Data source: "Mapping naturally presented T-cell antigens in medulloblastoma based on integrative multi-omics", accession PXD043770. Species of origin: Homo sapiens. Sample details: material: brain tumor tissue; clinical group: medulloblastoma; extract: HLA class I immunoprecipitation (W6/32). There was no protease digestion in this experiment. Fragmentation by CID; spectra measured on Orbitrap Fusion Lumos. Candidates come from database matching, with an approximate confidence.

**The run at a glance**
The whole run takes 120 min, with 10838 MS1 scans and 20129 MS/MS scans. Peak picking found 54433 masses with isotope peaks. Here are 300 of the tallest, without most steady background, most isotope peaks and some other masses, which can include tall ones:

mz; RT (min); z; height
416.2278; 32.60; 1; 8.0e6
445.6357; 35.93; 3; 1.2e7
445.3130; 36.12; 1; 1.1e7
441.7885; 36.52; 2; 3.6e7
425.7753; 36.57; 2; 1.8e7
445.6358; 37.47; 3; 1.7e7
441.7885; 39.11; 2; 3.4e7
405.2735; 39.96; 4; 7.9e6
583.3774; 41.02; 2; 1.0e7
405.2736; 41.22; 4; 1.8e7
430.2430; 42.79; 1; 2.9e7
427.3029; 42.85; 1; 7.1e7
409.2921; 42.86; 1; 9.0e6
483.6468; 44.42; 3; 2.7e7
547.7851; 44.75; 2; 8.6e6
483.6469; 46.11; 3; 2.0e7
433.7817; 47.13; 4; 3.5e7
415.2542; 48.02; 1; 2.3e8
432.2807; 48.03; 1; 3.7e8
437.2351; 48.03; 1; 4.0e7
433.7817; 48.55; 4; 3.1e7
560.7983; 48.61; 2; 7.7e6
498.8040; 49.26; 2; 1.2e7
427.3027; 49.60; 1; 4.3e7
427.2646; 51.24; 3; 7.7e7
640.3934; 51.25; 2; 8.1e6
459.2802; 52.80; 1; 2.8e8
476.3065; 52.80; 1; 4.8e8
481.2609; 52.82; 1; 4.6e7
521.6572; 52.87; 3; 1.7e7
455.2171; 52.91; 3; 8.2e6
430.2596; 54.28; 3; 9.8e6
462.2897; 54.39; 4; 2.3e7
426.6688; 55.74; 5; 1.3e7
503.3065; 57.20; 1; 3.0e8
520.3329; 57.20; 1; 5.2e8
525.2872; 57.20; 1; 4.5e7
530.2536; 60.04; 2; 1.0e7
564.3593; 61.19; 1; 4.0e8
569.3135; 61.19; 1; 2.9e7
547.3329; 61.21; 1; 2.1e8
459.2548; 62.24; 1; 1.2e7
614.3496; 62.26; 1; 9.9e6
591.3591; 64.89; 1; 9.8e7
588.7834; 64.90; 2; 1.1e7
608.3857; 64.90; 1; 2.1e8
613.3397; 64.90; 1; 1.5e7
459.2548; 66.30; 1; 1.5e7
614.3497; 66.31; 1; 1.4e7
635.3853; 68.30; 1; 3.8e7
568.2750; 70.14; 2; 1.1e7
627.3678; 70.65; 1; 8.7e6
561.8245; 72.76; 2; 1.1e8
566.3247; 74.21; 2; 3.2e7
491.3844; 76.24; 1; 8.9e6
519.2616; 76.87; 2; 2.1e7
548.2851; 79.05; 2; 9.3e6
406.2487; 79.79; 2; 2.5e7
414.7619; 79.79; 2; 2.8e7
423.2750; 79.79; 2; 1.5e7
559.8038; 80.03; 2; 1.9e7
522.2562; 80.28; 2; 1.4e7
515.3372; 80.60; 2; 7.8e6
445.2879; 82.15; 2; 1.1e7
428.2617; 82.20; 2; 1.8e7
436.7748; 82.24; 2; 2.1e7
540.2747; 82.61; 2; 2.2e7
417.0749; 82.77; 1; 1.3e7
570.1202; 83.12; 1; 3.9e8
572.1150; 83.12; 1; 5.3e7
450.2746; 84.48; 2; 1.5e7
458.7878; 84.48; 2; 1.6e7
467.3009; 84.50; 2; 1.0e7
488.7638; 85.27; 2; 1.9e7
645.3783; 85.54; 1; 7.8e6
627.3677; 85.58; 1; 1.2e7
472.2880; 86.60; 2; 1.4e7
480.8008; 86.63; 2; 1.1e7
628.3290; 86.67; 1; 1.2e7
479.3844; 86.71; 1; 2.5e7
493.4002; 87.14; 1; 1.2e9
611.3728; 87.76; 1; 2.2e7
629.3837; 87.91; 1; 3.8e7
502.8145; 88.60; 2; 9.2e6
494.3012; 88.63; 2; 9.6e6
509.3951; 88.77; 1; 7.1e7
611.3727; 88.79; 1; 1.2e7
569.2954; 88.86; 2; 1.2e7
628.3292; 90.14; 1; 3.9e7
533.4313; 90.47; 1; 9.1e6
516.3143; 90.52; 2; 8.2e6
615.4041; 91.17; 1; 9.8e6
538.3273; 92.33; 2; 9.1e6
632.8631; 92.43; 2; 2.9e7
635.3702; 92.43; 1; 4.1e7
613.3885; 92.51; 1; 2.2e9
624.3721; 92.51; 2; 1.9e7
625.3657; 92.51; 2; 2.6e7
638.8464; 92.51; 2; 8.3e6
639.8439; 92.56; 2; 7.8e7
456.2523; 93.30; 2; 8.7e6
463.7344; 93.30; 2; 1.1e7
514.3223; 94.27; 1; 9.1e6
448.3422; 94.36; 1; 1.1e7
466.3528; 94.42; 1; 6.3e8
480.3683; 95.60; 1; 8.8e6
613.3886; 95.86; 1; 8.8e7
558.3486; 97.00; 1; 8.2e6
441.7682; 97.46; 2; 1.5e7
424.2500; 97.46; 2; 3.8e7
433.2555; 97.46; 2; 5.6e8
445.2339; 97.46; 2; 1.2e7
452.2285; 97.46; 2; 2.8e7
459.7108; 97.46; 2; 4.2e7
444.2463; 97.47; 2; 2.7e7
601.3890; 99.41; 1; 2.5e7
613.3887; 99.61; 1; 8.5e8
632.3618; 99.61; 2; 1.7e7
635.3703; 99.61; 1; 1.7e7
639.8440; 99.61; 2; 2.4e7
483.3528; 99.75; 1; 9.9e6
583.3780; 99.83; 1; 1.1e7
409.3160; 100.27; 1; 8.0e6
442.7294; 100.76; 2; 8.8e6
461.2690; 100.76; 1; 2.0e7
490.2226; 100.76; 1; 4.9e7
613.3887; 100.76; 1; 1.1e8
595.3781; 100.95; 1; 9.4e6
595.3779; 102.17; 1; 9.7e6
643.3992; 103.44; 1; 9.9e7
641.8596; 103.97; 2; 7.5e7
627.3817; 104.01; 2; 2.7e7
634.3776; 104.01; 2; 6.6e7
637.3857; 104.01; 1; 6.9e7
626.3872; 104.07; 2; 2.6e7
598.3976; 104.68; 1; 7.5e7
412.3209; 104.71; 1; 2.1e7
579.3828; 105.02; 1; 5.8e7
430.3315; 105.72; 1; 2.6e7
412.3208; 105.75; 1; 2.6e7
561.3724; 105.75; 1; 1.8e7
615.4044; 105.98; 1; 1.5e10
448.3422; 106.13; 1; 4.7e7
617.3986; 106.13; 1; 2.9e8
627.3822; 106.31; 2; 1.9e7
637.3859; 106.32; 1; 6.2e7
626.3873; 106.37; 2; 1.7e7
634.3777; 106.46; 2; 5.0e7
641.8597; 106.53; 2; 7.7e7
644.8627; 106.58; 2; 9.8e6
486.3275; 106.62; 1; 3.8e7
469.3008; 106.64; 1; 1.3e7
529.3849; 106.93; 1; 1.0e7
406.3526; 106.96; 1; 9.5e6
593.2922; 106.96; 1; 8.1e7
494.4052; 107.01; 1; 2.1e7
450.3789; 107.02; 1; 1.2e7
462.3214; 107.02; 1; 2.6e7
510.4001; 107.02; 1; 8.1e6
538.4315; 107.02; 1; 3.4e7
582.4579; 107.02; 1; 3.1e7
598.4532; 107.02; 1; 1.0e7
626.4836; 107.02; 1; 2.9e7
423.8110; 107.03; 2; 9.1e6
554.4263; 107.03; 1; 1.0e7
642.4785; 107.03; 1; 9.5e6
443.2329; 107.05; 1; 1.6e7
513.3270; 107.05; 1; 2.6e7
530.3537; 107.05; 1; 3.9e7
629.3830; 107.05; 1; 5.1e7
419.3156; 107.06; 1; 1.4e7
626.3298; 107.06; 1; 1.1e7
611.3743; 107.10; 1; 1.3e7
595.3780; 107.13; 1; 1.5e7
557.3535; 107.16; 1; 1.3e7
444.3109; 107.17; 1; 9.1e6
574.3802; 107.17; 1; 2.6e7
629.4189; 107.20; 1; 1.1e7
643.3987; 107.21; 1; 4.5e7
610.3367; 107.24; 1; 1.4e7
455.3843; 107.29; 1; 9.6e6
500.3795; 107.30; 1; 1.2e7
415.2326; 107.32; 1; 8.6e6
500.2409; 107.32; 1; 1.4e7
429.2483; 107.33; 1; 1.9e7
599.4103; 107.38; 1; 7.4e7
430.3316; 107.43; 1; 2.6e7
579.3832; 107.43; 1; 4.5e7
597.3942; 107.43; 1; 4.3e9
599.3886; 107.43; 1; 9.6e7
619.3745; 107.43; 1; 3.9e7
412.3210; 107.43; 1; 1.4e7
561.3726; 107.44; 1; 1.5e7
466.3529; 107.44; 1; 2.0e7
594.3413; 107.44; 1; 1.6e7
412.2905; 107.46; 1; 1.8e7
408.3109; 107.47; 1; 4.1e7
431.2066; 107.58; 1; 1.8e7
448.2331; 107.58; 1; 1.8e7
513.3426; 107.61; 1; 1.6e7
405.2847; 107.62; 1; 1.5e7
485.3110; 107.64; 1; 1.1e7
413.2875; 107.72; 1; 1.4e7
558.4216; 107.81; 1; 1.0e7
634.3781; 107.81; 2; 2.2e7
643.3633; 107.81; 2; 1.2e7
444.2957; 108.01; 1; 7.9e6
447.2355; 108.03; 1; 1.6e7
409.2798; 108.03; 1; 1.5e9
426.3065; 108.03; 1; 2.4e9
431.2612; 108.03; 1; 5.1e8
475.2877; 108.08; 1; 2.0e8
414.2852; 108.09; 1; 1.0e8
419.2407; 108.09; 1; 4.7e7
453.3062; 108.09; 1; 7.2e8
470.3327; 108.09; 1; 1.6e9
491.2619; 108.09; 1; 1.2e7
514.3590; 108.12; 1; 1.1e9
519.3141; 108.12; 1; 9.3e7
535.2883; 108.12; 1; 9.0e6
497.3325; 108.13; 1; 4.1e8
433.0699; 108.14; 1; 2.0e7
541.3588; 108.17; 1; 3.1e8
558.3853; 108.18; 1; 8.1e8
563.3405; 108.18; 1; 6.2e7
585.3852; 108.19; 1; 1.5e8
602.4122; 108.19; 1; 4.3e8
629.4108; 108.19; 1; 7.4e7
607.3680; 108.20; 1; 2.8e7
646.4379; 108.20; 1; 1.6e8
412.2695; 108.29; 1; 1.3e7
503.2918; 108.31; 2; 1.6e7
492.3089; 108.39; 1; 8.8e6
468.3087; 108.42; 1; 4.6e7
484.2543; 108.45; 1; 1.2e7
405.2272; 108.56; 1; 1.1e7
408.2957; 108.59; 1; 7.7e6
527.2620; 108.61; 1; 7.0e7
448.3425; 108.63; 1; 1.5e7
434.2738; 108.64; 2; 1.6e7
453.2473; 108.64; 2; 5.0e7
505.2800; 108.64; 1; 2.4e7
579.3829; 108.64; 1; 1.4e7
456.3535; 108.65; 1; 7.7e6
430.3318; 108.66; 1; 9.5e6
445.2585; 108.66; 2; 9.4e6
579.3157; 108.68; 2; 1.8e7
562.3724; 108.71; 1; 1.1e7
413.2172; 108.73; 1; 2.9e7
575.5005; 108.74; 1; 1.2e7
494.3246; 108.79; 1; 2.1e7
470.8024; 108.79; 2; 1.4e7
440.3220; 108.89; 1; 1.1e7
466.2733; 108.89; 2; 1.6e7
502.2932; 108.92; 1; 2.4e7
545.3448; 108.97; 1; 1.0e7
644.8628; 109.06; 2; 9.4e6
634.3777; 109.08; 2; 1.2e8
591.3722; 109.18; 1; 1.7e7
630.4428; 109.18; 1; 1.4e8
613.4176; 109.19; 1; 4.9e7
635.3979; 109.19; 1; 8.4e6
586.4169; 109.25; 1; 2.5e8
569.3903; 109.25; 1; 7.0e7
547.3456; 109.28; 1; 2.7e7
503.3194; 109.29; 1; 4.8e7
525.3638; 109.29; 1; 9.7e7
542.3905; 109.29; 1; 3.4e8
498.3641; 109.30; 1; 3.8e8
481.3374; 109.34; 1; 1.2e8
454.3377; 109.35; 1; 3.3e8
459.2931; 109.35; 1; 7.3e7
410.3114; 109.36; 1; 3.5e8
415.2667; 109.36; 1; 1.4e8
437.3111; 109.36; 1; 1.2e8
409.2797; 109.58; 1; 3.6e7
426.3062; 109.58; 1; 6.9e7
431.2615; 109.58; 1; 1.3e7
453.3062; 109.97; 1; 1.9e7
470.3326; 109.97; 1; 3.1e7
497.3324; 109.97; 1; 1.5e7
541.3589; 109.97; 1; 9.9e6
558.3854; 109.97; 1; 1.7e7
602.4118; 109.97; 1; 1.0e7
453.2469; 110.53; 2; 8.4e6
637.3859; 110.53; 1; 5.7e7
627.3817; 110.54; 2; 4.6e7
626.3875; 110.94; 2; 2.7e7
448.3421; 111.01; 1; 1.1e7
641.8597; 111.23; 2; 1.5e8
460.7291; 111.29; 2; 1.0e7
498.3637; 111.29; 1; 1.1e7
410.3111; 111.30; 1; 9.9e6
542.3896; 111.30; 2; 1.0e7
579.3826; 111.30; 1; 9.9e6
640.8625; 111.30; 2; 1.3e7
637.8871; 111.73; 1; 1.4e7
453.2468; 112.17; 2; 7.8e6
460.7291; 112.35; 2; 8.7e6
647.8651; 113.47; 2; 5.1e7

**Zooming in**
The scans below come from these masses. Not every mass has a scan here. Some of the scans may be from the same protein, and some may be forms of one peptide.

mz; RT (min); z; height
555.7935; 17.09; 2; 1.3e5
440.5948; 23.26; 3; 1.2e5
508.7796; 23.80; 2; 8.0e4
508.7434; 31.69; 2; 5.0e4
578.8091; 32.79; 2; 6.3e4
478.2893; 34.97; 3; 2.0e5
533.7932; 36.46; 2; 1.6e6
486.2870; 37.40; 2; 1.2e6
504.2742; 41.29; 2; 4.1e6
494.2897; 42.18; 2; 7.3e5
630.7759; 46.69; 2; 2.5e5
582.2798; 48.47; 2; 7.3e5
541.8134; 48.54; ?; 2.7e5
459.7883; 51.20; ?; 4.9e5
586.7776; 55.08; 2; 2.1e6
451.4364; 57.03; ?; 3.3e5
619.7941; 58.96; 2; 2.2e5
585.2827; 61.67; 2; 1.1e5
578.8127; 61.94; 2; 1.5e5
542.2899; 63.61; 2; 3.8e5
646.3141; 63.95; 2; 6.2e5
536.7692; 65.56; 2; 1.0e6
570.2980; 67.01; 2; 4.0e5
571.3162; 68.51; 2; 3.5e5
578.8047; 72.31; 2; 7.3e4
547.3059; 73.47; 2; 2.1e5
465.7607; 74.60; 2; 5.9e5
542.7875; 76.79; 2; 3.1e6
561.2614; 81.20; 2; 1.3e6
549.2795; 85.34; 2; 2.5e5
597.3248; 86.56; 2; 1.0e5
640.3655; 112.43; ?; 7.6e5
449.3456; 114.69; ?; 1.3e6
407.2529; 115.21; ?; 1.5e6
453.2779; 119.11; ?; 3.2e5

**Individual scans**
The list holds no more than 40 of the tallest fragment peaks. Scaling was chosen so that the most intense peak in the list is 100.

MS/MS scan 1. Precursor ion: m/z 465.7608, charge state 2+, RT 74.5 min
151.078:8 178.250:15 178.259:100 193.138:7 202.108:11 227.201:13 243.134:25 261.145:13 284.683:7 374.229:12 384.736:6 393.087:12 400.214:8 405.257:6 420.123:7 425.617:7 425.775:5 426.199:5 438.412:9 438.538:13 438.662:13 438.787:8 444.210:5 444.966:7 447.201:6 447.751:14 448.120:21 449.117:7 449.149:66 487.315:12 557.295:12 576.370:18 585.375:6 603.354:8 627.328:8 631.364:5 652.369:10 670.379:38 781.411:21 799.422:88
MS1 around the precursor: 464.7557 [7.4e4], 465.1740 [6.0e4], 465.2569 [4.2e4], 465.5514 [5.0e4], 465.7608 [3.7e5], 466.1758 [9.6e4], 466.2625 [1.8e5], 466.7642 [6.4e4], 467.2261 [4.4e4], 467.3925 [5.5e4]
First choice: EVAGSLLEL, fairly high; EKADLLEL, very low
Another sequence also explains some of the peaks.
Source protein: Transcriptional regulator QRICH1 (QRICH1, Q2TAL8)
Assigned peaks for the first candidate:
mz,ion
243.13,y2-18
261.15,y2
374.23,y3
426.20,b5-18
444.21,b5
487.32,y4
557.30,b6
631.36,y6
652.37,b7-18
670.38,b7
781.41,b8-18
799.42,b8

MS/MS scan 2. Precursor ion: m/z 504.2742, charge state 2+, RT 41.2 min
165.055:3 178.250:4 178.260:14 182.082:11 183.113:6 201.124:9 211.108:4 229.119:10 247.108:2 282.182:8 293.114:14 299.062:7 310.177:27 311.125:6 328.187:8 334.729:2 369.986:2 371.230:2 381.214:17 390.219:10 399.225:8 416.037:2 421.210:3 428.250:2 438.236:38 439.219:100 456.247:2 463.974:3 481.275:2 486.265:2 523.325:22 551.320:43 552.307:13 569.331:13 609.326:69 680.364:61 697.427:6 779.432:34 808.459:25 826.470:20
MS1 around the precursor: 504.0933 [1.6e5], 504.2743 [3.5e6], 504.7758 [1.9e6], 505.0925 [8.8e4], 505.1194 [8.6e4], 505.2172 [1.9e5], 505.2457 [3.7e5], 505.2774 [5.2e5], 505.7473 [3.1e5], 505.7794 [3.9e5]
First choice: EVVAGIKEY, high
Source protein: Mortality factor 4-like protein 1 (MORF4L1, Q9UBU8) (or a close relative)
Assigned peaks:
mz,ion
182.08,y1
201.12,a2
211.11,b2-18
229.12,b2
293.11,y2-18
310.18,b3-18
311.13,y2
328.19,b3
371.23,a4
381.21,b4-18
390.22,y7^2
399.23,b4
421.21,y3-18
428.25,a5
438.24,b5-18
439.22,y3
456.25,b5
551.32,b6-18
552.31,y4
569.33,b6
609.33,y5
680.36,y6
697.43,b7
779.43,y7
808.46,b8-18
826.47,b8

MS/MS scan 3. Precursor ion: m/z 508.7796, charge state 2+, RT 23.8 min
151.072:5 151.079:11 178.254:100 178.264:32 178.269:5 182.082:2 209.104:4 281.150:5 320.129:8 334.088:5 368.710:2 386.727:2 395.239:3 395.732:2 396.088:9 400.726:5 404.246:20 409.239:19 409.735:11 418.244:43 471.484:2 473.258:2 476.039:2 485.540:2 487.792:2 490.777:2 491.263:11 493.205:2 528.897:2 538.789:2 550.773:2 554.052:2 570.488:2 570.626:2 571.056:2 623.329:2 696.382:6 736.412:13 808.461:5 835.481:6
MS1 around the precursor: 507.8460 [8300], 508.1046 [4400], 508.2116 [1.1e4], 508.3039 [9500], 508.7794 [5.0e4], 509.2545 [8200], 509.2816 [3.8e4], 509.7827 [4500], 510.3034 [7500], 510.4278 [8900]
First choice: AHKANTLVY, high
Source protein: Splicing factor 3B subunit 3 (SF3B3, Q15393)
Assigned peaks:
mz,ion
182.08,y1
209.10,b2
281.15,y2
368.71,b7^2
395.73,y7-18^2
409.24,b8-18^2
409.74,b8-17^2
418.24,b8^2
473.26,y8^2
623.33,b6
736.41,b7
808.46,y7
835.48,b8

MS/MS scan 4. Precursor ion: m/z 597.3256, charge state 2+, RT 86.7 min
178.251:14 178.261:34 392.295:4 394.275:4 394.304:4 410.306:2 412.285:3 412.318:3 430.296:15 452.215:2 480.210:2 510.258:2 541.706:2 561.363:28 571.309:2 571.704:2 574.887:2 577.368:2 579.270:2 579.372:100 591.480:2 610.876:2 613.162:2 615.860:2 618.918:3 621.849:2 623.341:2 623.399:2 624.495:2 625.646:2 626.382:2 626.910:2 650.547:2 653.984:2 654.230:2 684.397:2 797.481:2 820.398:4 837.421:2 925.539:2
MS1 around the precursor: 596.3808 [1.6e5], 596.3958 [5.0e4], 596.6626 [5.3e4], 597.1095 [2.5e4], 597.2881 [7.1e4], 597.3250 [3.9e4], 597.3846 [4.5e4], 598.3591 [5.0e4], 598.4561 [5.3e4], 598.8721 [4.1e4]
First choice: ELISQLLQSY, fairly high
Source protein: Phosphatidylinositide phosphatase SAC2 (INPP5F, Q9Y2H2)
Assigned peaks:
mz,ion
510.26,y4
571.31,b5
623.34,y5
684.40,b6
797.48,b7
925.54,b8

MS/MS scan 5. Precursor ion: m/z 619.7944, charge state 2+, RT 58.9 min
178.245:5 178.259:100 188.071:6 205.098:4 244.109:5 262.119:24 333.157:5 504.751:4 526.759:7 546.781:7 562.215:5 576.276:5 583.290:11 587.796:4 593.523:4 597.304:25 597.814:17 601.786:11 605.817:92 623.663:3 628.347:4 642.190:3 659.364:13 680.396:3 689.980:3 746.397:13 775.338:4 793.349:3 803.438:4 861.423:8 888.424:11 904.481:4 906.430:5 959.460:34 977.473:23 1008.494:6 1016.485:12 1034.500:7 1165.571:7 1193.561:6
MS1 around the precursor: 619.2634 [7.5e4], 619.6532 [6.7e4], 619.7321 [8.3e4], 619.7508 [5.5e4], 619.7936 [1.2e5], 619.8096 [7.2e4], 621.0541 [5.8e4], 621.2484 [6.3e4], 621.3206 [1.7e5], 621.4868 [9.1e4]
First choice: ETFDSGRLAGW, high
Source protein: Calmegin (CLGN, O14967)
Assigned peaks:
mz,ion
205.10,y1
244.11,y2-18
262.12,y2
333.16,y3
504.75,y9^2
562.22,b5-18
659.36,y6
746.40,y7
775.34,b7-18
793.35,b7
861.42,y8
888.42,b8-18
906.43,b8
959.46,b9-18
977.47,b9
1008.49,y9
1016.49,b10-18
1034.50,b10

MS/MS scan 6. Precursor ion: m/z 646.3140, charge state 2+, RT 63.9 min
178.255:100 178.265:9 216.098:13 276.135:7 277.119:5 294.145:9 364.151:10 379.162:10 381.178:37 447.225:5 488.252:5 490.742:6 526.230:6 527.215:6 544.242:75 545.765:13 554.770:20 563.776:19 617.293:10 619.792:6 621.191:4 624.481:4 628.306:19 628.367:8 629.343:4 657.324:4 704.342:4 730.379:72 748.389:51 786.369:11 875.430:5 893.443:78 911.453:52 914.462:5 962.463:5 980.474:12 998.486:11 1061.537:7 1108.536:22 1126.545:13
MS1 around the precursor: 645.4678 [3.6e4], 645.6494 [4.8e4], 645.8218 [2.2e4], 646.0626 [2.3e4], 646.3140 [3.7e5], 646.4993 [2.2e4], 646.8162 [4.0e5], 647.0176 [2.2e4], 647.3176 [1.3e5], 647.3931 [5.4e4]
First choice: ETFKEIYSQF, high
Source protein: Kv channel-interacting protein 4 (KCNIP4, Q6PIL6)
Assigned peaks:
mz,ion
216.10,SQ internal
276.14,y2-18
277.12,y2-17
294.15,y2
364.15,y3-17
379.16,YSQ internal
381.18,y3
447.23,b7-18^2
488.25,b4-18
490.74,b8-18^2
526.23,y4-18
527.22,y4-17
544.24,y4
554.77,b9-18^2
563.78,b9^2
617.29,b5-18
657.32,y5
730.38,b6-18
748.39,b6
786.37,y6
893.44,b7-18
911.45,b7
914.46,y7
980.47,b8-18
998.49,b8
1061.54,y8
1108.54,b9-18
1126.55,b9

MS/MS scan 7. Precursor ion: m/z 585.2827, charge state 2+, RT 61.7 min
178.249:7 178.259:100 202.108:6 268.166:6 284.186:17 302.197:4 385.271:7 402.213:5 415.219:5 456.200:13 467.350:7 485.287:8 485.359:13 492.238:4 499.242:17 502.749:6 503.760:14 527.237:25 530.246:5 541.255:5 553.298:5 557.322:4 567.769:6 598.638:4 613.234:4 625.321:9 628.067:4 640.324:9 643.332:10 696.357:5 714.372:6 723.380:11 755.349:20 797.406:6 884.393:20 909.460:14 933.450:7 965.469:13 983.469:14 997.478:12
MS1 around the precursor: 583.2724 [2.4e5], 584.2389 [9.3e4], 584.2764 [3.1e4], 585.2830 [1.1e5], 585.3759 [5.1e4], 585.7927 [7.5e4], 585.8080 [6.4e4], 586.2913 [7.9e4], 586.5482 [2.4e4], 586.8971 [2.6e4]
First choice: ATIEDIANHW, high
Source protein: NUAK family SNF1-like kinase 1 (NUAK1, O60285)
Assigned peaks:
mz,ion
268.17,b3-18
415.22,b4
456.20,y3
499.24,y8^2
527.24,y4
530.25,b5
541.26,y9-17^2
625.32,b6-18
640.32,y5
643.33,b6
696.36,b7-18
714.37,b7
755.35,y6
884.39,y7
965.47,b9
997.48,y8

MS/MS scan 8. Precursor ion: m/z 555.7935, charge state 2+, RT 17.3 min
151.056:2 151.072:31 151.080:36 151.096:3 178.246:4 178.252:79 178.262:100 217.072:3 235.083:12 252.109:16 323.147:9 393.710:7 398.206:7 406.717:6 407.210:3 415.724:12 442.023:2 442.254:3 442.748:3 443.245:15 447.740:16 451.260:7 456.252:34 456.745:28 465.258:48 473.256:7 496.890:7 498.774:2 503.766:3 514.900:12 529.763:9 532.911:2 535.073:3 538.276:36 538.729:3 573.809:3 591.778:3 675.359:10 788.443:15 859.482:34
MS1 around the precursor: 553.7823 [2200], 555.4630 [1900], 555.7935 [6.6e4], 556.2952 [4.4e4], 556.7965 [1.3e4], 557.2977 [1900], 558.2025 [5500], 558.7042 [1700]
First choice: NHAIRHTVY, high
Source protein: Cytoplasmic FMR1-interacting protein 1 (CYFIP1, Q7L576)
Assigned peaks:
mz,ion
235.08,b2-17
252.11,b2
323.15,b3
406.72,b7-18^2
407.21,b7-17^2
415.72,b7^2
456.25,b8-18^2
456.75,b8-17^2
465.26,b8^2
498.77,y8^2
675.36,y5
788.44,y6
859.48,y7

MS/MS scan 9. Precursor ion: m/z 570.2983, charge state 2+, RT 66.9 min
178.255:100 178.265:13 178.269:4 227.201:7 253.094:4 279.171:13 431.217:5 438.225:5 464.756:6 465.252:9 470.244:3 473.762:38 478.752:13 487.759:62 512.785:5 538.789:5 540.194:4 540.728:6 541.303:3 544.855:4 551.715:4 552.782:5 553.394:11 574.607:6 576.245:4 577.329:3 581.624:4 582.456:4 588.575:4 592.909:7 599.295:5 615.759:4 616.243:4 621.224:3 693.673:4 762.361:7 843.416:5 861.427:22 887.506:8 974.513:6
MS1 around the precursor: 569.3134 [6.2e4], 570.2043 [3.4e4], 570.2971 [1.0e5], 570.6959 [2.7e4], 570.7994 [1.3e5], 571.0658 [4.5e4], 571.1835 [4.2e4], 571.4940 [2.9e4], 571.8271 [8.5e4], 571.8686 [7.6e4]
First choice: DHKAFYVLF, high
Source protein: Rho guanine nucleotide exchange factor 1 (ARHGEF1, Q92888)
Assigned peaks:
mz,ion
253.09,b2
279.17,y2
431.22,b7^2
478.75,b8-18^2
487.76,b8^2
512.79,y8^2
541.30,y4
599.30,b5
762.36,b6
843.42,b7-18
861.43,b7
887.51,y7
974.51,b8

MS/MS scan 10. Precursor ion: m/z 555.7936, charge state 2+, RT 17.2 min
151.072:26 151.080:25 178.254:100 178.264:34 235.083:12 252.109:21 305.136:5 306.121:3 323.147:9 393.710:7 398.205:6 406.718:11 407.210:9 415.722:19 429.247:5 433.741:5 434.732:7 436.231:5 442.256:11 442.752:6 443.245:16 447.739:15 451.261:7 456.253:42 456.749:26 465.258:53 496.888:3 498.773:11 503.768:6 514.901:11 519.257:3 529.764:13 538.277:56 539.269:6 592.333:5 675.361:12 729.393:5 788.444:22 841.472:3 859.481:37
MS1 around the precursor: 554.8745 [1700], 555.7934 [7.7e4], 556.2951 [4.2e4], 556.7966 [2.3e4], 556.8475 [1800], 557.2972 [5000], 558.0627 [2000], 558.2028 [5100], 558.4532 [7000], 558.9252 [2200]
Same precursor as scan 8 and at about the same time. Recurring here: scan 8's b2, b3, b7^2, b8^2, y5, y6, y7 and y8^2.
First choice: NHAIRHTVY, high
Source protein: Cytoplasmic FMR1-interacting protein 1 (CYFIP1, Q7L576)
Assigned peaks:
mz,ion
235.08,b2-17
252.11,b2
305.14,b3-18
306.12,b3-17
323.15,b3
406.72,b7-18^2
407.21,b7-17^2
415.72,b7^2
436.23,b4
456.25,b8-18^2
456.75,b8-17^2
465.26,b8^2
498.77,y8^2
519.26,y4
592.33,b5
675.36,y5
729.39,b6
788.44,y6
841.47,y7-18
859.48,y7

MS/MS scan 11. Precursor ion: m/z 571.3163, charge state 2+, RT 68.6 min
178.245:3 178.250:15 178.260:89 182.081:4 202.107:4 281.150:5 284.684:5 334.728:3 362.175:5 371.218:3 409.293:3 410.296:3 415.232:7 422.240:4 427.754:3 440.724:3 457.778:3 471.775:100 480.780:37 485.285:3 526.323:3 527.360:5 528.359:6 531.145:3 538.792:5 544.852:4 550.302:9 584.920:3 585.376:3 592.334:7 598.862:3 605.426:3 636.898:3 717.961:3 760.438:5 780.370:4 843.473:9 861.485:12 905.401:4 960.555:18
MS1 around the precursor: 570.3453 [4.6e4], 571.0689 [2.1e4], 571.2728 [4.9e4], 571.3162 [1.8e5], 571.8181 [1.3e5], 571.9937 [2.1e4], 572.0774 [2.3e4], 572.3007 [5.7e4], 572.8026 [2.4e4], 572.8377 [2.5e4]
First choice: GHIELPLTVY, fairly high
Source protein: DNA-directed RNA polymerase I subunit RPA1 (POLR1A, O95602)
Assigned peaks:
mz,ion
182.08,y1
281.15,y2
422.24,b8-18^2
471.78,b9-18^2
480.78,b9^2
550.30,b5
592.33,y5
760.44,b7
843.47,b8-18
861.49,b8
960.56,b9

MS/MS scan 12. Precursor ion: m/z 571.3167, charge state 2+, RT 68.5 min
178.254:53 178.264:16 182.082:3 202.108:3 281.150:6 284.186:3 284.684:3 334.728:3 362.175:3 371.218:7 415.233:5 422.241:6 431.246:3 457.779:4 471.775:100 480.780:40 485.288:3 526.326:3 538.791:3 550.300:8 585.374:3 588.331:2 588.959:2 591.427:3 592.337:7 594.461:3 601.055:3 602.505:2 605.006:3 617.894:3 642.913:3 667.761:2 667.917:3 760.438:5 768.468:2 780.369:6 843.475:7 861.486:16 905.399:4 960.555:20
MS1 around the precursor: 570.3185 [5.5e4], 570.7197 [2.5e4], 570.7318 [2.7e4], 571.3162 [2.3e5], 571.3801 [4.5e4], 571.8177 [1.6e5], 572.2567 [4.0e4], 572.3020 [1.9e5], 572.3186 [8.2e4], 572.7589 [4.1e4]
The same precursor as scan 11 and at about the same time. Shared peaks include scan 11's b5, b7, b8, b9, b9^2, y1, y2 and y5.
First choice: GHIELPLTVY, fairly high
Source protein: DNA-directed RNA polymerase I subunit RPA1 (POLR1A, O95602)
Assigned peaks:
mz,ion
182.08,y1
281.15,y2
422.24,b8-18^2
431.25,b8^2
471.78,b9-18^2
480.78,b9^2
550.30,b5
592.34,y5
760.44,b7
843.48,b8-18
861.49,b8
960.56,b9

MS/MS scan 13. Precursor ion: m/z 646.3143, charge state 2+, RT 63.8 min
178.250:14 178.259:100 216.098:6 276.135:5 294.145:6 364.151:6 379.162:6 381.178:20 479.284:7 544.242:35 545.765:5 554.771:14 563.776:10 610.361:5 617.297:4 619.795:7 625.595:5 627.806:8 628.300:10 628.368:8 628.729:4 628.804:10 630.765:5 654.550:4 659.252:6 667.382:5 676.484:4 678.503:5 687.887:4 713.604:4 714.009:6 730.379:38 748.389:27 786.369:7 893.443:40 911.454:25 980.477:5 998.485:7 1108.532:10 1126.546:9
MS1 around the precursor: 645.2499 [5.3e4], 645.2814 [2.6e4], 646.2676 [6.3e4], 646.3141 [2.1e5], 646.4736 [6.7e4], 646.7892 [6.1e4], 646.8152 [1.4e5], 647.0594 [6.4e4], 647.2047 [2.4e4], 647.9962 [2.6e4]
The same precursor as scan 6 and at about the same time. The peaks in common include scan 6's b7, b8, b9, b9^2, y2, y3, y4 and y6.
First choice: ETFKEIYSQF, high
Source protein: Kv channel-interacting protein 4 (KCNIP4, Q6PIL6)
Assigned peaks:
mz,ion
216.10,SQ internal
276.14,y2-18
294.15,y2
364.15,y3-17
379.16,YSQ internal
381.18,y3
544.24,y4
554.77,b9-18^2
563.78,b9^2
617.30,b5-18
730.38,b6-18
748.39,b6
786.37,y6
893.44,b7-18
911.45,b7
980.48,b8-18
998.49,b8
1108.53,b9-18
1126.55,b9

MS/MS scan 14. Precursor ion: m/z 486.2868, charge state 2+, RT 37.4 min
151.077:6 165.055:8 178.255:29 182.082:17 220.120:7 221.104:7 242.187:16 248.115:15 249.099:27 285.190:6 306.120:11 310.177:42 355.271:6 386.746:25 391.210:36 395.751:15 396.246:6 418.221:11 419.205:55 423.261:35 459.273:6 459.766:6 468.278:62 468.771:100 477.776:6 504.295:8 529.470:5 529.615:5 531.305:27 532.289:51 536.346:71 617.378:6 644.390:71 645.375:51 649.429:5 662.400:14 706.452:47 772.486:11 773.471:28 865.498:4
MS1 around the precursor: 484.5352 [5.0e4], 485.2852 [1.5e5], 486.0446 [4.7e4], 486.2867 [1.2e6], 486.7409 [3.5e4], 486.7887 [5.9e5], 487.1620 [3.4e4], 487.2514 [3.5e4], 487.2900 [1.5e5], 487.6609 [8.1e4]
First choice: QHGIILKY, high
Source protein: ADP-ribosylation factor-like protein 6-interacting protein 1 (ARL6IP1, Q15041)
Assigned peaks:
mz,ion
182.08,y1
242.19,LK internal
248.12,b2-18
249.10,b2-17
306.12,b3-17
310.18,y2
355.27,ILK internal
386.75,b7-18^2
395.75,b7^2
418.22,b4-18
419.21,b4-17
423.26,y3
477.78,parent-17^2
531.31,b5-18
532.29,b5-17
536.35,y4
644.39,b6-18
645.38,b6-17
649.43,y5
662.40,b6
706.45,y6
772.49,b7-18
773.47,b7-17

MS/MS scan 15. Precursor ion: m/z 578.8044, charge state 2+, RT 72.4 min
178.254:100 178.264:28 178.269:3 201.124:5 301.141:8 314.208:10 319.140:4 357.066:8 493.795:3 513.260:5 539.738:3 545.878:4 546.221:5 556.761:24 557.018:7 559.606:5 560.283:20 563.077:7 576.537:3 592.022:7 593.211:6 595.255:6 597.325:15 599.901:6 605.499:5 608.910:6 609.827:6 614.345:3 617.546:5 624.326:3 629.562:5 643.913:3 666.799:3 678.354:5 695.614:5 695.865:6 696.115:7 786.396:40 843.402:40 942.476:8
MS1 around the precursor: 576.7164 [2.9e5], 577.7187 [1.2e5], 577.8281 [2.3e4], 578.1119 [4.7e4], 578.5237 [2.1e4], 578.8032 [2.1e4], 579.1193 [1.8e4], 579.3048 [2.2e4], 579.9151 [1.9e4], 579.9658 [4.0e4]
First choice: TVLPGEIQNW, fairly high
Source protein: Zinc finger and SCAN domain-containing protein 29 (ZSCAN29, Q8IWY8)
Assigned peaks:
mz,ion
201.12,b2
314.21,b3
319.14,y2
560.28,y4
597.33,b6
843.40,y7

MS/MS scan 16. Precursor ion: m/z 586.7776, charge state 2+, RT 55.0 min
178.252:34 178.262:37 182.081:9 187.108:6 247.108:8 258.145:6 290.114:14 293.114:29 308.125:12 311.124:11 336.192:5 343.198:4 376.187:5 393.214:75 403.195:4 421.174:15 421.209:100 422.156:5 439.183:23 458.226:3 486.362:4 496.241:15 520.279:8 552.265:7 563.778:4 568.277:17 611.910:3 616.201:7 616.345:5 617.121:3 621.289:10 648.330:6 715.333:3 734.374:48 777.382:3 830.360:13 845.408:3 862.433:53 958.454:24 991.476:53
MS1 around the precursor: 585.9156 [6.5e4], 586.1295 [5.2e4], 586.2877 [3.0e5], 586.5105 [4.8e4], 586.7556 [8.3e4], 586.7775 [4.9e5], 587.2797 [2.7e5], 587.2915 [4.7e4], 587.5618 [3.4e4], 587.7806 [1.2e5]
First choice: DVKDYIQEY, high
Source protein: E3 ubiquitin-protein ligase RNF213 (RNF213, Q63HN8)
Assigned peaks:
mz,ion
182.08,y1
187.11,a2
293.11,y2-18
311.12,y2
343.20,b3
421.17,y3-18
422.16,y3-17
439.18,y3
458.23,b4
496.24,b8^2
520.28,KDYI internal
552.27,y4
621.29,b5
715.33,y5
734.37,b6
830.36,y6
845.41,b7-17
862.43,b7
958.45,y7
991.48,b8

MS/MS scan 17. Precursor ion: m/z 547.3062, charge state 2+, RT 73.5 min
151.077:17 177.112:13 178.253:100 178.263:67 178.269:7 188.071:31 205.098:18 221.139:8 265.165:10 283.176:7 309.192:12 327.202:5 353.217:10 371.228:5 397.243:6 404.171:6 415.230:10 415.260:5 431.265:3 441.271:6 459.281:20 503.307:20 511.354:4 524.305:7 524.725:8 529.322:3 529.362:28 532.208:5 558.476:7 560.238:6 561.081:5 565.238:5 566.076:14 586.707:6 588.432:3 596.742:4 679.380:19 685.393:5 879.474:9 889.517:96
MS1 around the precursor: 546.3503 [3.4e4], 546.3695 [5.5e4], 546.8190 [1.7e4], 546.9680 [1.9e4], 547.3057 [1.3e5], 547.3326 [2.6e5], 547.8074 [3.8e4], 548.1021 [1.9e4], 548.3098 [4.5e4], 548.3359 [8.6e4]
First choice: LTIDHVPIW, fairly high
Source protein: F-box DNA helicase 1 (FBH1, Q8NFZ0)
Assigned peaks:
mz,ion
205.10,y1
679.38,b6
879.47,y7
889.52,b8

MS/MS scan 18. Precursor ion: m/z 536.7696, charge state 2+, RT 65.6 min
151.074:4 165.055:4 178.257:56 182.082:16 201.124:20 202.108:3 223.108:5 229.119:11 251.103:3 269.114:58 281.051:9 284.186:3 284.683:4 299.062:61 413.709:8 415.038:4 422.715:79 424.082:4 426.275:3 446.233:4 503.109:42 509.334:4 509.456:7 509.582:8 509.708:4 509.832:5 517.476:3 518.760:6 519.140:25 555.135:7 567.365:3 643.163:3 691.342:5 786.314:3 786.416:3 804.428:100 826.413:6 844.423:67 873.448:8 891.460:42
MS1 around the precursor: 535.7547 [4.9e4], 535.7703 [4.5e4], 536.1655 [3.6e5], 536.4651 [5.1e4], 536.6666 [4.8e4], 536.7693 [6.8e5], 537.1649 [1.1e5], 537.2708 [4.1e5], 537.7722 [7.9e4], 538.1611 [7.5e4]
First choice: DLPDHLLSY, high
Source protein: UBAP1-MVB12-associated (UMA)-domain containing protein 1 (UMAD1, C9J7I0)
Assigned peaks:
mz,ion
182.08,y1
201.12,a2
229.12,b2
251.10,y2-18
269.11,y2
413.71,y7-18^2
422.72,y7^2
446.23,b8^2
691.34,b6
786.42,b7-18
804.43,b7
826.41,y7-18
844.42,y7
873.45,b8-18
891.46,b8

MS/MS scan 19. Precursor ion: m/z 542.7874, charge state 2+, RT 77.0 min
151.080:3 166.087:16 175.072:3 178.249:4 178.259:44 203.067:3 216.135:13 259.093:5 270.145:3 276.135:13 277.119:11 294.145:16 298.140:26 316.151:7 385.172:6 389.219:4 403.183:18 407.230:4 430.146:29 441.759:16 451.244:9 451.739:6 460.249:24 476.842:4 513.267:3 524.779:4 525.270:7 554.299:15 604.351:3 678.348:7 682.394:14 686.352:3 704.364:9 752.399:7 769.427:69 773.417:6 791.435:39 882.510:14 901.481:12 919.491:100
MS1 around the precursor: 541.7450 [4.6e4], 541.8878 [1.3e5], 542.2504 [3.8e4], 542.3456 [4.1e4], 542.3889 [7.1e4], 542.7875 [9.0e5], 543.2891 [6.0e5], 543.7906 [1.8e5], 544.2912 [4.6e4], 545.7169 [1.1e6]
First choice: DSISKFLQF, high
Source protein: Plasma membrane calcium-transporting ATPase 3 (ATP2B3, Q16720) (or a close relative)
Assigned peaks:
mz,ion
166.09,y1
175.07,a2
203.07,b2
216.14,SK internal
276.14,y2-18
277.12,y2-17
294.15,y2
298.14,b3-18
316.15,b3
385.17,b4-18
389.22,y3-18
403.18,b4
407.23,y3
441.76,y7^2
451.24,b8-18^2
451.74,b8-17^2
460.25,b8^2
513.27,b5-18
554.30,y4
678.35,b6
682.39,y5
752.40,y6-17
769.43,y6
773.42,b7-18
791.44,b7
882.51,y7
901.48,b8-18
919.49,b8

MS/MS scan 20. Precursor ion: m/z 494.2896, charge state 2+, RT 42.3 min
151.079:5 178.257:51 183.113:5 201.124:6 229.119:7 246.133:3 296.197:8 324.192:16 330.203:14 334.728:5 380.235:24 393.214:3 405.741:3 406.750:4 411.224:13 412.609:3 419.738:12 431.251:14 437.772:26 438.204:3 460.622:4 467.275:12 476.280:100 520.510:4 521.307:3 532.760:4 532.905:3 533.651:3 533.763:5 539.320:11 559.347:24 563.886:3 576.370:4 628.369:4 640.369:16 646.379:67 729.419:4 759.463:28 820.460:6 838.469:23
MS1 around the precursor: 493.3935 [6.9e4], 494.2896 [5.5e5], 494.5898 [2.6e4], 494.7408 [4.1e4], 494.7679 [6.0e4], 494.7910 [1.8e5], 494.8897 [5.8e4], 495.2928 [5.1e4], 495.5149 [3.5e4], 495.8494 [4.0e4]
First choice: EVISKTPTL, high
Source protein: CREB3 regulatory factor (CREBRF, Q8IUR6)
Assigned peaks:
mz,ion
201.12,a2
229.12,b2
324.19,b3-18
330.20,y3
380.24,y7^2
411.22,b4-18
419.74,b8-18^2
431.25,y4
539.32,b5-18
559.35,y5
628.37,y6-18
640.37,b6-18
646.38,y6
759.46,y7
838.47,b8-18

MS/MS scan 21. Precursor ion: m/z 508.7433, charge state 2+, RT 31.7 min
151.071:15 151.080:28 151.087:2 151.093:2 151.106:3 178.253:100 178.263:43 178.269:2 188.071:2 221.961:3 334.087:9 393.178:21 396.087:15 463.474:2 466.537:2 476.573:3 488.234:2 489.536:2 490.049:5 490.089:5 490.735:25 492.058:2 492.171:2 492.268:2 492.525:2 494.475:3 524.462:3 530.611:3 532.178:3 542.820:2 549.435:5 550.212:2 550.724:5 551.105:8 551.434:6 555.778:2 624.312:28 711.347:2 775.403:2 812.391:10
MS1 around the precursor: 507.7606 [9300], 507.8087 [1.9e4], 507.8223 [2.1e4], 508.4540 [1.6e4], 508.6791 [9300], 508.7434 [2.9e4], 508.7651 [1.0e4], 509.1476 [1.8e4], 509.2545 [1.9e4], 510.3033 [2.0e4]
First choice: HTQTGVSTW, fairly high
Source protein: E3 ubiquitin-protein ligase SMURF1 (SMURF1, Q9HCE7) (or a close relative)
Assigned peaks:
mz,ion
393.18,y3
624.31,b6
711.35,b7
812.39,b8

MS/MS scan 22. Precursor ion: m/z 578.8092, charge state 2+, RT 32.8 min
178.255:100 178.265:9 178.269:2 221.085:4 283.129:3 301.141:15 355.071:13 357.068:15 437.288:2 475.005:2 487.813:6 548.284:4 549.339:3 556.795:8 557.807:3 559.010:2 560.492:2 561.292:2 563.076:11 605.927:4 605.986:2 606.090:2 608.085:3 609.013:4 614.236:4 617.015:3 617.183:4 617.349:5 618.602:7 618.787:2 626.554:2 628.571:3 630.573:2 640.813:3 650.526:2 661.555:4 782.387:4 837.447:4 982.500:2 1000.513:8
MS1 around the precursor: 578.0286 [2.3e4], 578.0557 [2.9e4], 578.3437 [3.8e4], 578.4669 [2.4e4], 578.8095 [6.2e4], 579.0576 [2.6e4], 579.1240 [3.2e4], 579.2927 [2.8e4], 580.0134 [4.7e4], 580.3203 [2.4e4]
First choice: RYYTPTISR, fairly high
Source protein: Proteasome subunit beta type-2 (PSMB2, P49721)
Assigned peaks:
mz,ion
782.39,b6
837.45,y7
982.50,b8
1000.51,y8

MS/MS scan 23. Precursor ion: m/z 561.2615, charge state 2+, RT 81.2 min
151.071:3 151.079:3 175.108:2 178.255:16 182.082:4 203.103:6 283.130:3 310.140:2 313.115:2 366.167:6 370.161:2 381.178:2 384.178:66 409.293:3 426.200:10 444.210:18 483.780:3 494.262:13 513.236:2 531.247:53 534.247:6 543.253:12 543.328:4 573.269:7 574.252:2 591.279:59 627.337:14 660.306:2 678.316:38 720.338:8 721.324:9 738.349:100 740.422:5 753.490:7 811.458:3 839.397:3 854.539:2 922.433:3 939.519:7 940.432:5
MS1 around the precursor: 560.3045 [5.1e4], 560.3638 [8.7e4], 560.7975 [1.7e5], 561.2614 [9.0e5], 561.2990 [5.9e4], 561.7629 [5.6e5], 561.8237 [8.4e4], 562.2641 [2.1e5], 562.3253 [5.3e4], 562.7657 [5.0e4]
First choice: DNTIFFTTY, high
Source protein: Sortilin (SORT1, Q99523)
Assigned peaks:
mz,ion
175.11,TT-28 internal
182.08,y1
203.10,TT internal
283.13,y2
313.12,b3-18
366.17,y3-18
384.18,y3
426.20,b4-18
444.21,b4
513.24,y4-18
531.25,y4
573.27,b5-18
574.25,b5-17
591.28,b5
660.31,y5-18
678.32,y5
720.34,b6-18
721.32,b6-17
738.35,b6
839.40,b7
922.43,b8-18
Apparently also in the isolation window: EVLDGLLAQY, charge 2, m/z 560.80; its peaks: y2 310.14, y3 381.18, y4 494.26, b6 627.34, b7 740.42, b8 811.46, b9 939.52

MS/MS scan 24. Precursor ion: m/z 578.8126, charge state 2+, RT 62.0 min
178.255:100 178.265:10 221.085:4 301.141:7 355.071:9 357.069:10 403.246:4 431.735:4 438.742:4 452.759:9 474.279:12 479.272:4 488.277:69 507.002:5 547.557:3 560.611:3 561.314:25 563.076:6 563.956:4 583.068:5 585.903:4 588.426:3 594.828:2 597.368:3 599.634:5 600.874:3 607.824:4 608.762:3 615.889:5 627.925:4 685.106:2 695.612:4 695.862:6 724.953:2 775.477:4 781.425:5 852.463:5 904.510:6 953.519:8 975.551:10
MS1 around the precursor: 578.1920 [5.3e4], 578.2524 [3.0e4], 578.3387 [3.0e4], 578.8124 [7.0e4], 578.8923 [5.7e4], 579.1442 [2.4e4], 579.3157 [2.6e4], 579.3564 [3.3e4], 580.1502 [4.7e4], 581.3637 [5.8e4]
First choice: FVRIGAM[+15.9949]LAY, low
Source protein: Mortality factor 4-like protein 1 (MORF4L1, Q9UBU8) (or a close relative), if the peptide is right
Assigned peaks:
mz,ion
403.25,b3
452.76,b8^2
479.27,b9-18^2
488.28,b9^2
904.51,b8
975.55,b9

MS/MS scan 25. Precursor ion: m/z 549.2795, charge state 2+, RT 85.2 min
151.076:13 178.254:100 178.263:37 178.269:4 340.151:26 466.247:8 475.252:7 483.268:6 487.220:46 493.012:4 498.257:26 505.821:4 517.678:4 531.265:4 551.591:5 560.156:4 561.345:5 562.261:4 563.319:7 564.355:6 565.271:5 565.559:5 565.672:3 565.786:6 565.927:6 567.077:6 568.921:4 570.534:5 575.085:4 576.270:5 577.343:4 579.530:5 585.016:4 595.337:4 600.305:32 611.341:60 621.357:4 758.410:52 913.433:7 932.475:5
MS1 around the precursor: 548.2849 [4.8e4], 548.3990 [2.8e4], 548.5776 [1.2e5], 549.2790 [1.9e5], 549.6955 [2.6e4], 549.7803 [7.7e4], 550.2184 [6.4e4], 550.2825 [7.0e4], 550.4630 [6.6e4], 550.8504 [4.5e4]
First choice: AIPSELFSSF, high
Source protein: Exportin-4 (XPO4, Q9C0E2)
Assigned peaks:
mz,ion
340.15,y3
487.22,y4
498.26,b5
600.31,y5
611.34,b6
758.41,b7
913.43,y8
932.48,b9

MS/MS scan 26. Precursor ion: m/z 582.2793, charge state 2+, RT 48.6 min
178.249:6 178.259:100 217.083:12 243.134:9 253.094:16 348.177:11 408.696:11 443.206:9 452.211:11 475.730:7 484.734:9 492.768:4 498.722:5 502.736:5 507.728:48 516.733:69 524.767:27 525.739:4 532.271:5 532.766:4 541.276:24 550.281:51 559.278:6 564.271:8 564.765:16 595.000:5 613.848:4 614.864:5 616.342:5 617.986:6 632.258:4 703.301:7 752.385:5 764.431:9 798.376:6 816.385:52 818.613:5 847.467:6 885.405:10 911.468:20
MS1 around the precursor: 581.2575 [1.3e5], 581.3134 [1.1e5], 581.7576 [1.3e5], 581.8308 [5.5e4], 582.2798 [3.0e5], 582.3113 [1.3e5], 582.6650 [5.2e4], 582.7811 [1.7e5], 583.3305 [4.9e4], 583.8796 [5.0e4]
First choice: DHM[+15.9949]RFISEL, high
Source protein: Cytoplasmic FMR1-interacting protein 1 (CYFIP1, Q7L576)
Assigned peaks:
mz,ion
217.08,SE internal
243.13,y2-18
253.09,b2
348.18,y3
408.70,b6^2
443.21,b7-18^2
452.21,b7^2
492.77,y8-64^2
507.73,b8-18^2
516.73,b8^2
524.77,y8^2
550.28,parent-64^2
703.30,b5
752.39,b6-64
764.43,y6
798.38,b6-18
816.39,b6
847.47,y7-64
885.41,b7-18
911.47,y7

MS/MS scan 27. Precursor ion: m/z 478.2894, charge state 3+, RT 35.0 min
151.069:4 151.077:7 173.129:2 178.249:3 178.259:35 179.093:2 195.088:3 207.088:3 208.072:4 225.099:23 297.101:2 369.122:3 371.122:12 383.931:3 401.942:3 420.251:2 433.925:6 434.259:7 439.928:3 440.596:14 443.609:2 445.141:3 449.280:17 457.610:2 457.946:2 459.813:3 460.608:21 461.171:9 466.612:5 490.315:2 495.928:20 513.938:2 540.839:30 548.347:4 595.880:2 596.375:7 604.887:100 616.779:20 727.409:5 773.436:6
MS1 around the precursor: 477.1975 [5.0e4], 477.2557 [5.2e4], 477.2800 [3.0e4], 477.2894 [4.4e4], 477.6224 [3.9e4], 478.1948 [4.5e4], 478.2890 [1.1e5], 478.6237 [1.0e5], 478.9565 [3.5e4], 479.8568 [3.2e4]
First choice: SHKTFRIKRFL, fairly high
Source protein: Large ribosomal subunit protein eL39 (RPL39, P62891)
Assigned peaks:
mz,ion
207.09,b2-18
225.10,b2
449.28,y10^3
490.32,y7^2
540.84,y8^2
595.88,y9-18^2
596.38,y9-17^2
604.89,y9^2

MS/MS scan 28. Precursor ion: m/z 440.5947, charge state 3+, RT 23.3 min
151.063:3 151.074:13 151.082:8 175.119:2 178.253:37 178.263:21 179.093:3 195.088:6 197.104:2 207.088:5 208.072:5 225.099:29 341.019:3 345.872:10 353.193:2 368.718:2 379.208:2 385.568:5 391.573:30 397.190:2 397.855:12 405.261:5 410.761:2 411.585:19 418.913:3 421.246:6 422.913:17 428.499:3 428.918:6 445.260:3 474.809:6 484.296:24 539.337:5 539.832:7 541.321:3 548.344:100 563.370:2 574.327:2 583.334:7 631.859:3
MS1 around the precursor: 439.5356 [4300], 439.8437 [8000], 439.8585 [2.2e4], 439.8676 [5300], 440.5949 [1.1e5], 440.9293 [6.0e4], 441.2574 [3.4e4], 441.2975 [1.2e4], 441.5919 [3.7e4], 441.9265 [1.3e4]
Against scan 27, the neutral mass is about 113.08 Da lighter. Shared peaks include scan 27's b2. Shifted by that mass, divided by the ion's charge: scan 27's y8^2 to 484.30 (y7^2 here), y9^2 to 548.34 (y8^2 here), y10^3 to 411.59 (y9^3 here).
First choice: SHKTFRIKRF, fairly high
Source protein: Large ribosomal subunit protein eL39 (RPL39, P62891)
Assigned peaks:
mz,ion
197.10,a2
207.09,b2-18
225.10,b2
353.19,b3
379.21,b6^2
411.59,y9^3
484.30,y7^2
539.34,y8-18^2
539.83,y8-17^2
548.34,y8^2
563.37,y4

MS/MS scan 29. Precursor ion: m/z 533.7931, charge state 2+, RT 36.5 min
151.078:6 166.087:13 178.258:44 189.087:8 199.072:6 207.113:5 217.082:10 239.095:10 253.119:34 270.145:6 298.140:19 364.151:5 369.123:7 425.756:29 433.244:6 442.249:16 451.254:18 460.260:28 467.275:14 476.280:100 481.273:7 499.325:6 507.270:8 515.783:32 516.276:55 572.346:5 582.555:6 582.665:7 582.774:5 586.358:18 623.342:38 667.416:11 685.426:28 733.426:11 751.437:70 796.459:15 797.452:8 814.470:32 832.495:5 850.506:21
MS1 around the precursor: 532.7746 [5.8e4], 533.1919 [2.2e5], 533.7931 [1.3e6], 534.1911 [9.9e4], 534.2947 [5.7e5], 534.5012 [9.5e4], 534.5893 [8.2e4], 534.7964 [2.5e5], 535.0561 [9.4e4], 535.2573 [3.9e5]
First choice: DTVKKIESF, high
Source protein: E3 SUMO-protein ligase RanBP2 (RANBP2, P49792)
Assigned peaks:
mz,ion
166.09,y1
189.09,a2
199.07,b2-18
217.08,b2
253.12,y2
298.14,b3-18
364.15,y3-18
425.76,y7^2
442.25,b8-18^2
451.25,b8^2
467.28,y8-18^2
476.28,y8^2
499.33,KKIE internal
572.35,b5
623.34,y5
667.42,b6-18
685.43,b6
733.43,y6-18
751.44,y6
796.46,b7-18
814.47,b7
832.50,y7-18
850.51,y7

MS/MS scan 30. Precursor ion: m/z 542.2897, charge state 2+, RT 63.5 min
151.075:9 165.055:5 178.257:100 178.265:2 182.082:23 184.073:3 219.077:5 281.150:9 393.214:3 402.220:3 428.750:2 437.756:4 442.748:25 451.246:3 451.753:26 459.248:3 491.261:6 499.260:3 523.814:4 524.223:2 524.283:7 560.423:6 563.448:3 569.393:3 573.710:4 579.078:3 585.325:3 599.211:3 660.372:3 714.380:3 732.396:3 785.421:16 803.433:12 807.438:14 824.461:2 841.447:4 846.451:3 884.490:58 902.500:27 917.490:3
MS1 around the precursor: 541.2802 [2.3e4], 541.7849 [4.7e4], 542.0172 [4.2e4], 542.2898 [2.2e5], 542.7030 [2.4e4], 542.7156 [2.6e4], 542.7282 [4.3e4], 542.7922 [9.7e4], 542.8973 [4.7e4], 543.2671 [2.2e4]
First choice: EIKDVFAVY, high
Source protein: DNA-directed RNA polymerase I subunit RPA1 (POLR1A, O95602)
Assigned peaks:
mz,ion
182.08,y1
281.15,y2
393.21,b7-18^2
402.22,b7^2
442.75,b8-18^2
451.75,b8^2
499.26,y4
585.33,b5
714.38,b6-18
732.40,b6
785.42,b7-18
803.43,b7
841.45,y7
884.49,b8-18
902.50,b8

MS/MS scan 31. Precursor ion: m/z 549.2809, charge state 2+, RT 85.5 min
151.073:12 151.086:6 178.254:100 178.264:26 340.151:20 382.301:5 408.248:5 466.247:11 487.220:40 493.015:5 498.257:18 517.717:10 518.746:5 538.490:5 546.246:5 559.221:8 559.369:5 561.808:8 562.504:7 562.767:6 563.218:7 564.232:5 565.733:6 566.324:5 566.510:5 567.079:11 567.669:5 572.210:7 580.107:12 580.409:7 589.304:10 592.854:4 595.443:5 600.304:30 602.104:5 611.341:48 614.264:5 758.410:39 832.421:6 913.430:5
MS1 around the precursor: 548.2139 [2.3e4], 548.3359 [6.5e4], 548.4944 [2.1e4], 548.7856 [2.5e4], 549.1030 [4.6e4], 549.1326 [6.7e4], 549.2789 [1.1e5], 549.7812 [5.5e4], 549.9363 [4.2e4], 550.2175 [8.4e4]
The same precursor as scan 25 and at about the same time. Shared peaks include that scan's b5, b6, b7, y3, y4, y5 and y8.
First choice: AIPSELFSSF, fairly high
Source protein: Exportin-4 (XPO4, Q9C0E2)
Assigned peaks:
mz,ion
340.15,y3
487.22,y4
498.26,b5
600.30,y5
611.34,b6
758.41,b7
913.43,y8

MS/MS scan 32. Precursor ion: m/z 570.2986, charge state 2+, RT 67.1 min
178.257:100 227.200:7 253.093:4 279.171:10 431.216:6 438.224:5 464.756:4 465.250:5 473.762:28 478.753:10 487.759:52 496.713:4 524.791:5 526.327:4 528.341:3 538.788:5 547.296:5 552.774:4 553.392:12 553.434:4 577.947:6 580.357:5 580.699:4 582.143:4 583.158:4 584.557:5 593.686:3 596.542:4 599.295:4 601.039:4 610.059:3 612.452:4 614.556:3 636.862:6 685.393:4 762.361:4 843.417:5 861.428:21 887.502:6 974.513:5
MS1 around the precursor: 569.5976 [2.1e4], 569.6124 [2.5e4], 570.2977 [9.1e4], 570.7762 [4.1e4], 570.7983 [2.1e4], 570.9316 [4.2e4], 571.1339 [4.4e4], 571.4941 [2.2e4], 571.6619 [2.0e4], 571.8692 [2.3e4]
The same precursor as scan 9 and at about the same time. The peaks in common include scan 9's b5, b6, b7, b7^2, b8, b8^2, y2 and y7.
First choice: DHKAFYVLF, high
Source protein: Rho guanine nucleotide exchange factor 1 (ARHGEF1, Q92888)
Assigned peaks:
mz,ion
253.09,b2
279.17,y2
431.22,b7^2
478.75,b8-18^2
487.76,b8^2
599.30,b5
762.36,b6
843.42,b7-18
861.43,b7
887.50,y7
974.51,b8

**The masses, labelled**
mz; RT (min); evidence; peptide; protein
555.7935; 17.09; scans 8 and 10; NHAIRHTVY; CYFIP1
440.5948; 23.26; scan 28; SHKTFRIKRF; RPL39
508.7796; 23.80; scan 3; AHKANTLVY; SF3B3
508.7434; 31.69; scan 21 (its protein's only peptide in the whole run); HTQTGVSTW; SMURF1 (or a close relative) (rests on one peptide)
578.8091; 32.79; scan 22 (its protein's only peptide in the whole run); RYYTPTISR; PSMB2 (rests on one peptide)
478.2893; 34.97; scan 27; SHKTFRIKRFL; RPL39
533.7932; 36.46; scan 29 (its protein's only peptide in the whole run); DTVKKIESF; RANBP2 (rests on one peptide)
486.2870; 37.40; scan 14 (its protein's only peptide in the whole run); QHGIILKY; ARL6IP1 (rests on one peptide)
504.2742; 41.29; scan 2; EVVAGIKEY; MORF4L1 (or a close relative)
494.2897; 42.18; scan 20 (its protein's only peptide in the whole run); EVISKTPTL; CREBRF (rests on one peptide)
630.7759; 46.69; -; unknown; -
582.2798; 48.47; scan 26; DHM[+15.9949]RFISEL; CYFIP1
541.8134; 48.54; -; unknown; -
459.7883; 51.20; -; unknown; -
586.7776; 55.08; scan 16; DVKDYIQEY; RNF213
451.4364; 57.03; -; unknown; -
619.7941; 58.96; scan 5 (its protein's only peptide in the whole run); ETFDSGRLAGW; CLGN (rests on one peptide)
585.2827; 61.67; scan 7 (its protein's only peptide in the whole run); ATIEDIANHW; NUAK1 (rests on one peptide)
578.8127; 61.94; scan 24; FVRIGAM[+15.9949]LAY (only a guess); MORF4L1 (or a close relative), if the peptide is right
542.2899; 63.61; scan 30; EIKDVFAVY; POLR1A
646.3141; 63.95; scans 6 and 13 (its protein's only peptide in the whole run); ETFKEIYSQF; KCNIP4 (rests on one peptide)
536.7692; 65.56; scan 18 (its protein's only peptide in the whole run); DLPDHLLSY; UMAD1 (rests on one peptide)
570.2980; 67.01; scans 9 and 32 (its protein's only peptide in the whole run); DHKAFYVLF; ARHGEF1 (rests on one peptide)
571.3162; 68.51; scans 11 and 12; GHIELPLTVY; POLR1A
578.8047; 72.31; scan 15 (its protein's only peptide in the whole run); TVLPGEIQNW; ZSCAN29 (rests on one peptide)
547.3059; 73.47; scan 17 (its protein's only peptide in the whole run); LTIDHVPIW; FBH1 (rests on one peptide)
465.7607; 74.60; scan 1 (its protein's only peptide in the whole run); EVAGSLLEL; QRICH1 (rests on one peptide)
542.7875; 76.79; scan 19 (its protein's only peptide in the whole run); DSISKFLQF; ATP2B3 (or a close relative) (rests on one peptide)
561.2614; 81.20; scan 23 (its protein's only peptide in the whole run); DNTIFFTTY; SORT1 (rests on one peptide)
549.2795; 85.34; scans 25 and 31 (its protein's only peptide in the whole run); AIPSELFSSF; XPO4 (rests on one peptide)
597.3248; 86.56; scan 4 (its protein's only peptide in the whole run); ELISQLLQSY; INPP5F (rests on one peptide)
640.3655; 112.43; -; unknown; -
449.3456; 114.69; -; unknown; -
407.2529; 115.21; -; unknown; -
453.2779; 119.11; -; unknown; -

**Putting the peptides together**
- Scans 8, 10 and 26: 2 peptides of Cytoplasmic FMR1-interacting protein 1 (CYFIP1, Q7L576). These scans cover residues 355-363 and 473-481 of its 1253 residues.
- Scans 11, 12 and 30: 2 peptides of DNA-directed RNA polymerase I subunit RPA1 (POLR1A, O95602). These scans cover residues 79-88 and 1624-1632 of its 1720 residues.
- Scans 27 and 28: 2 peptides of Large ribosomal subunit protein eL39 (RPL39, P62891). These scans cover residues 3-13 of its 51 residues.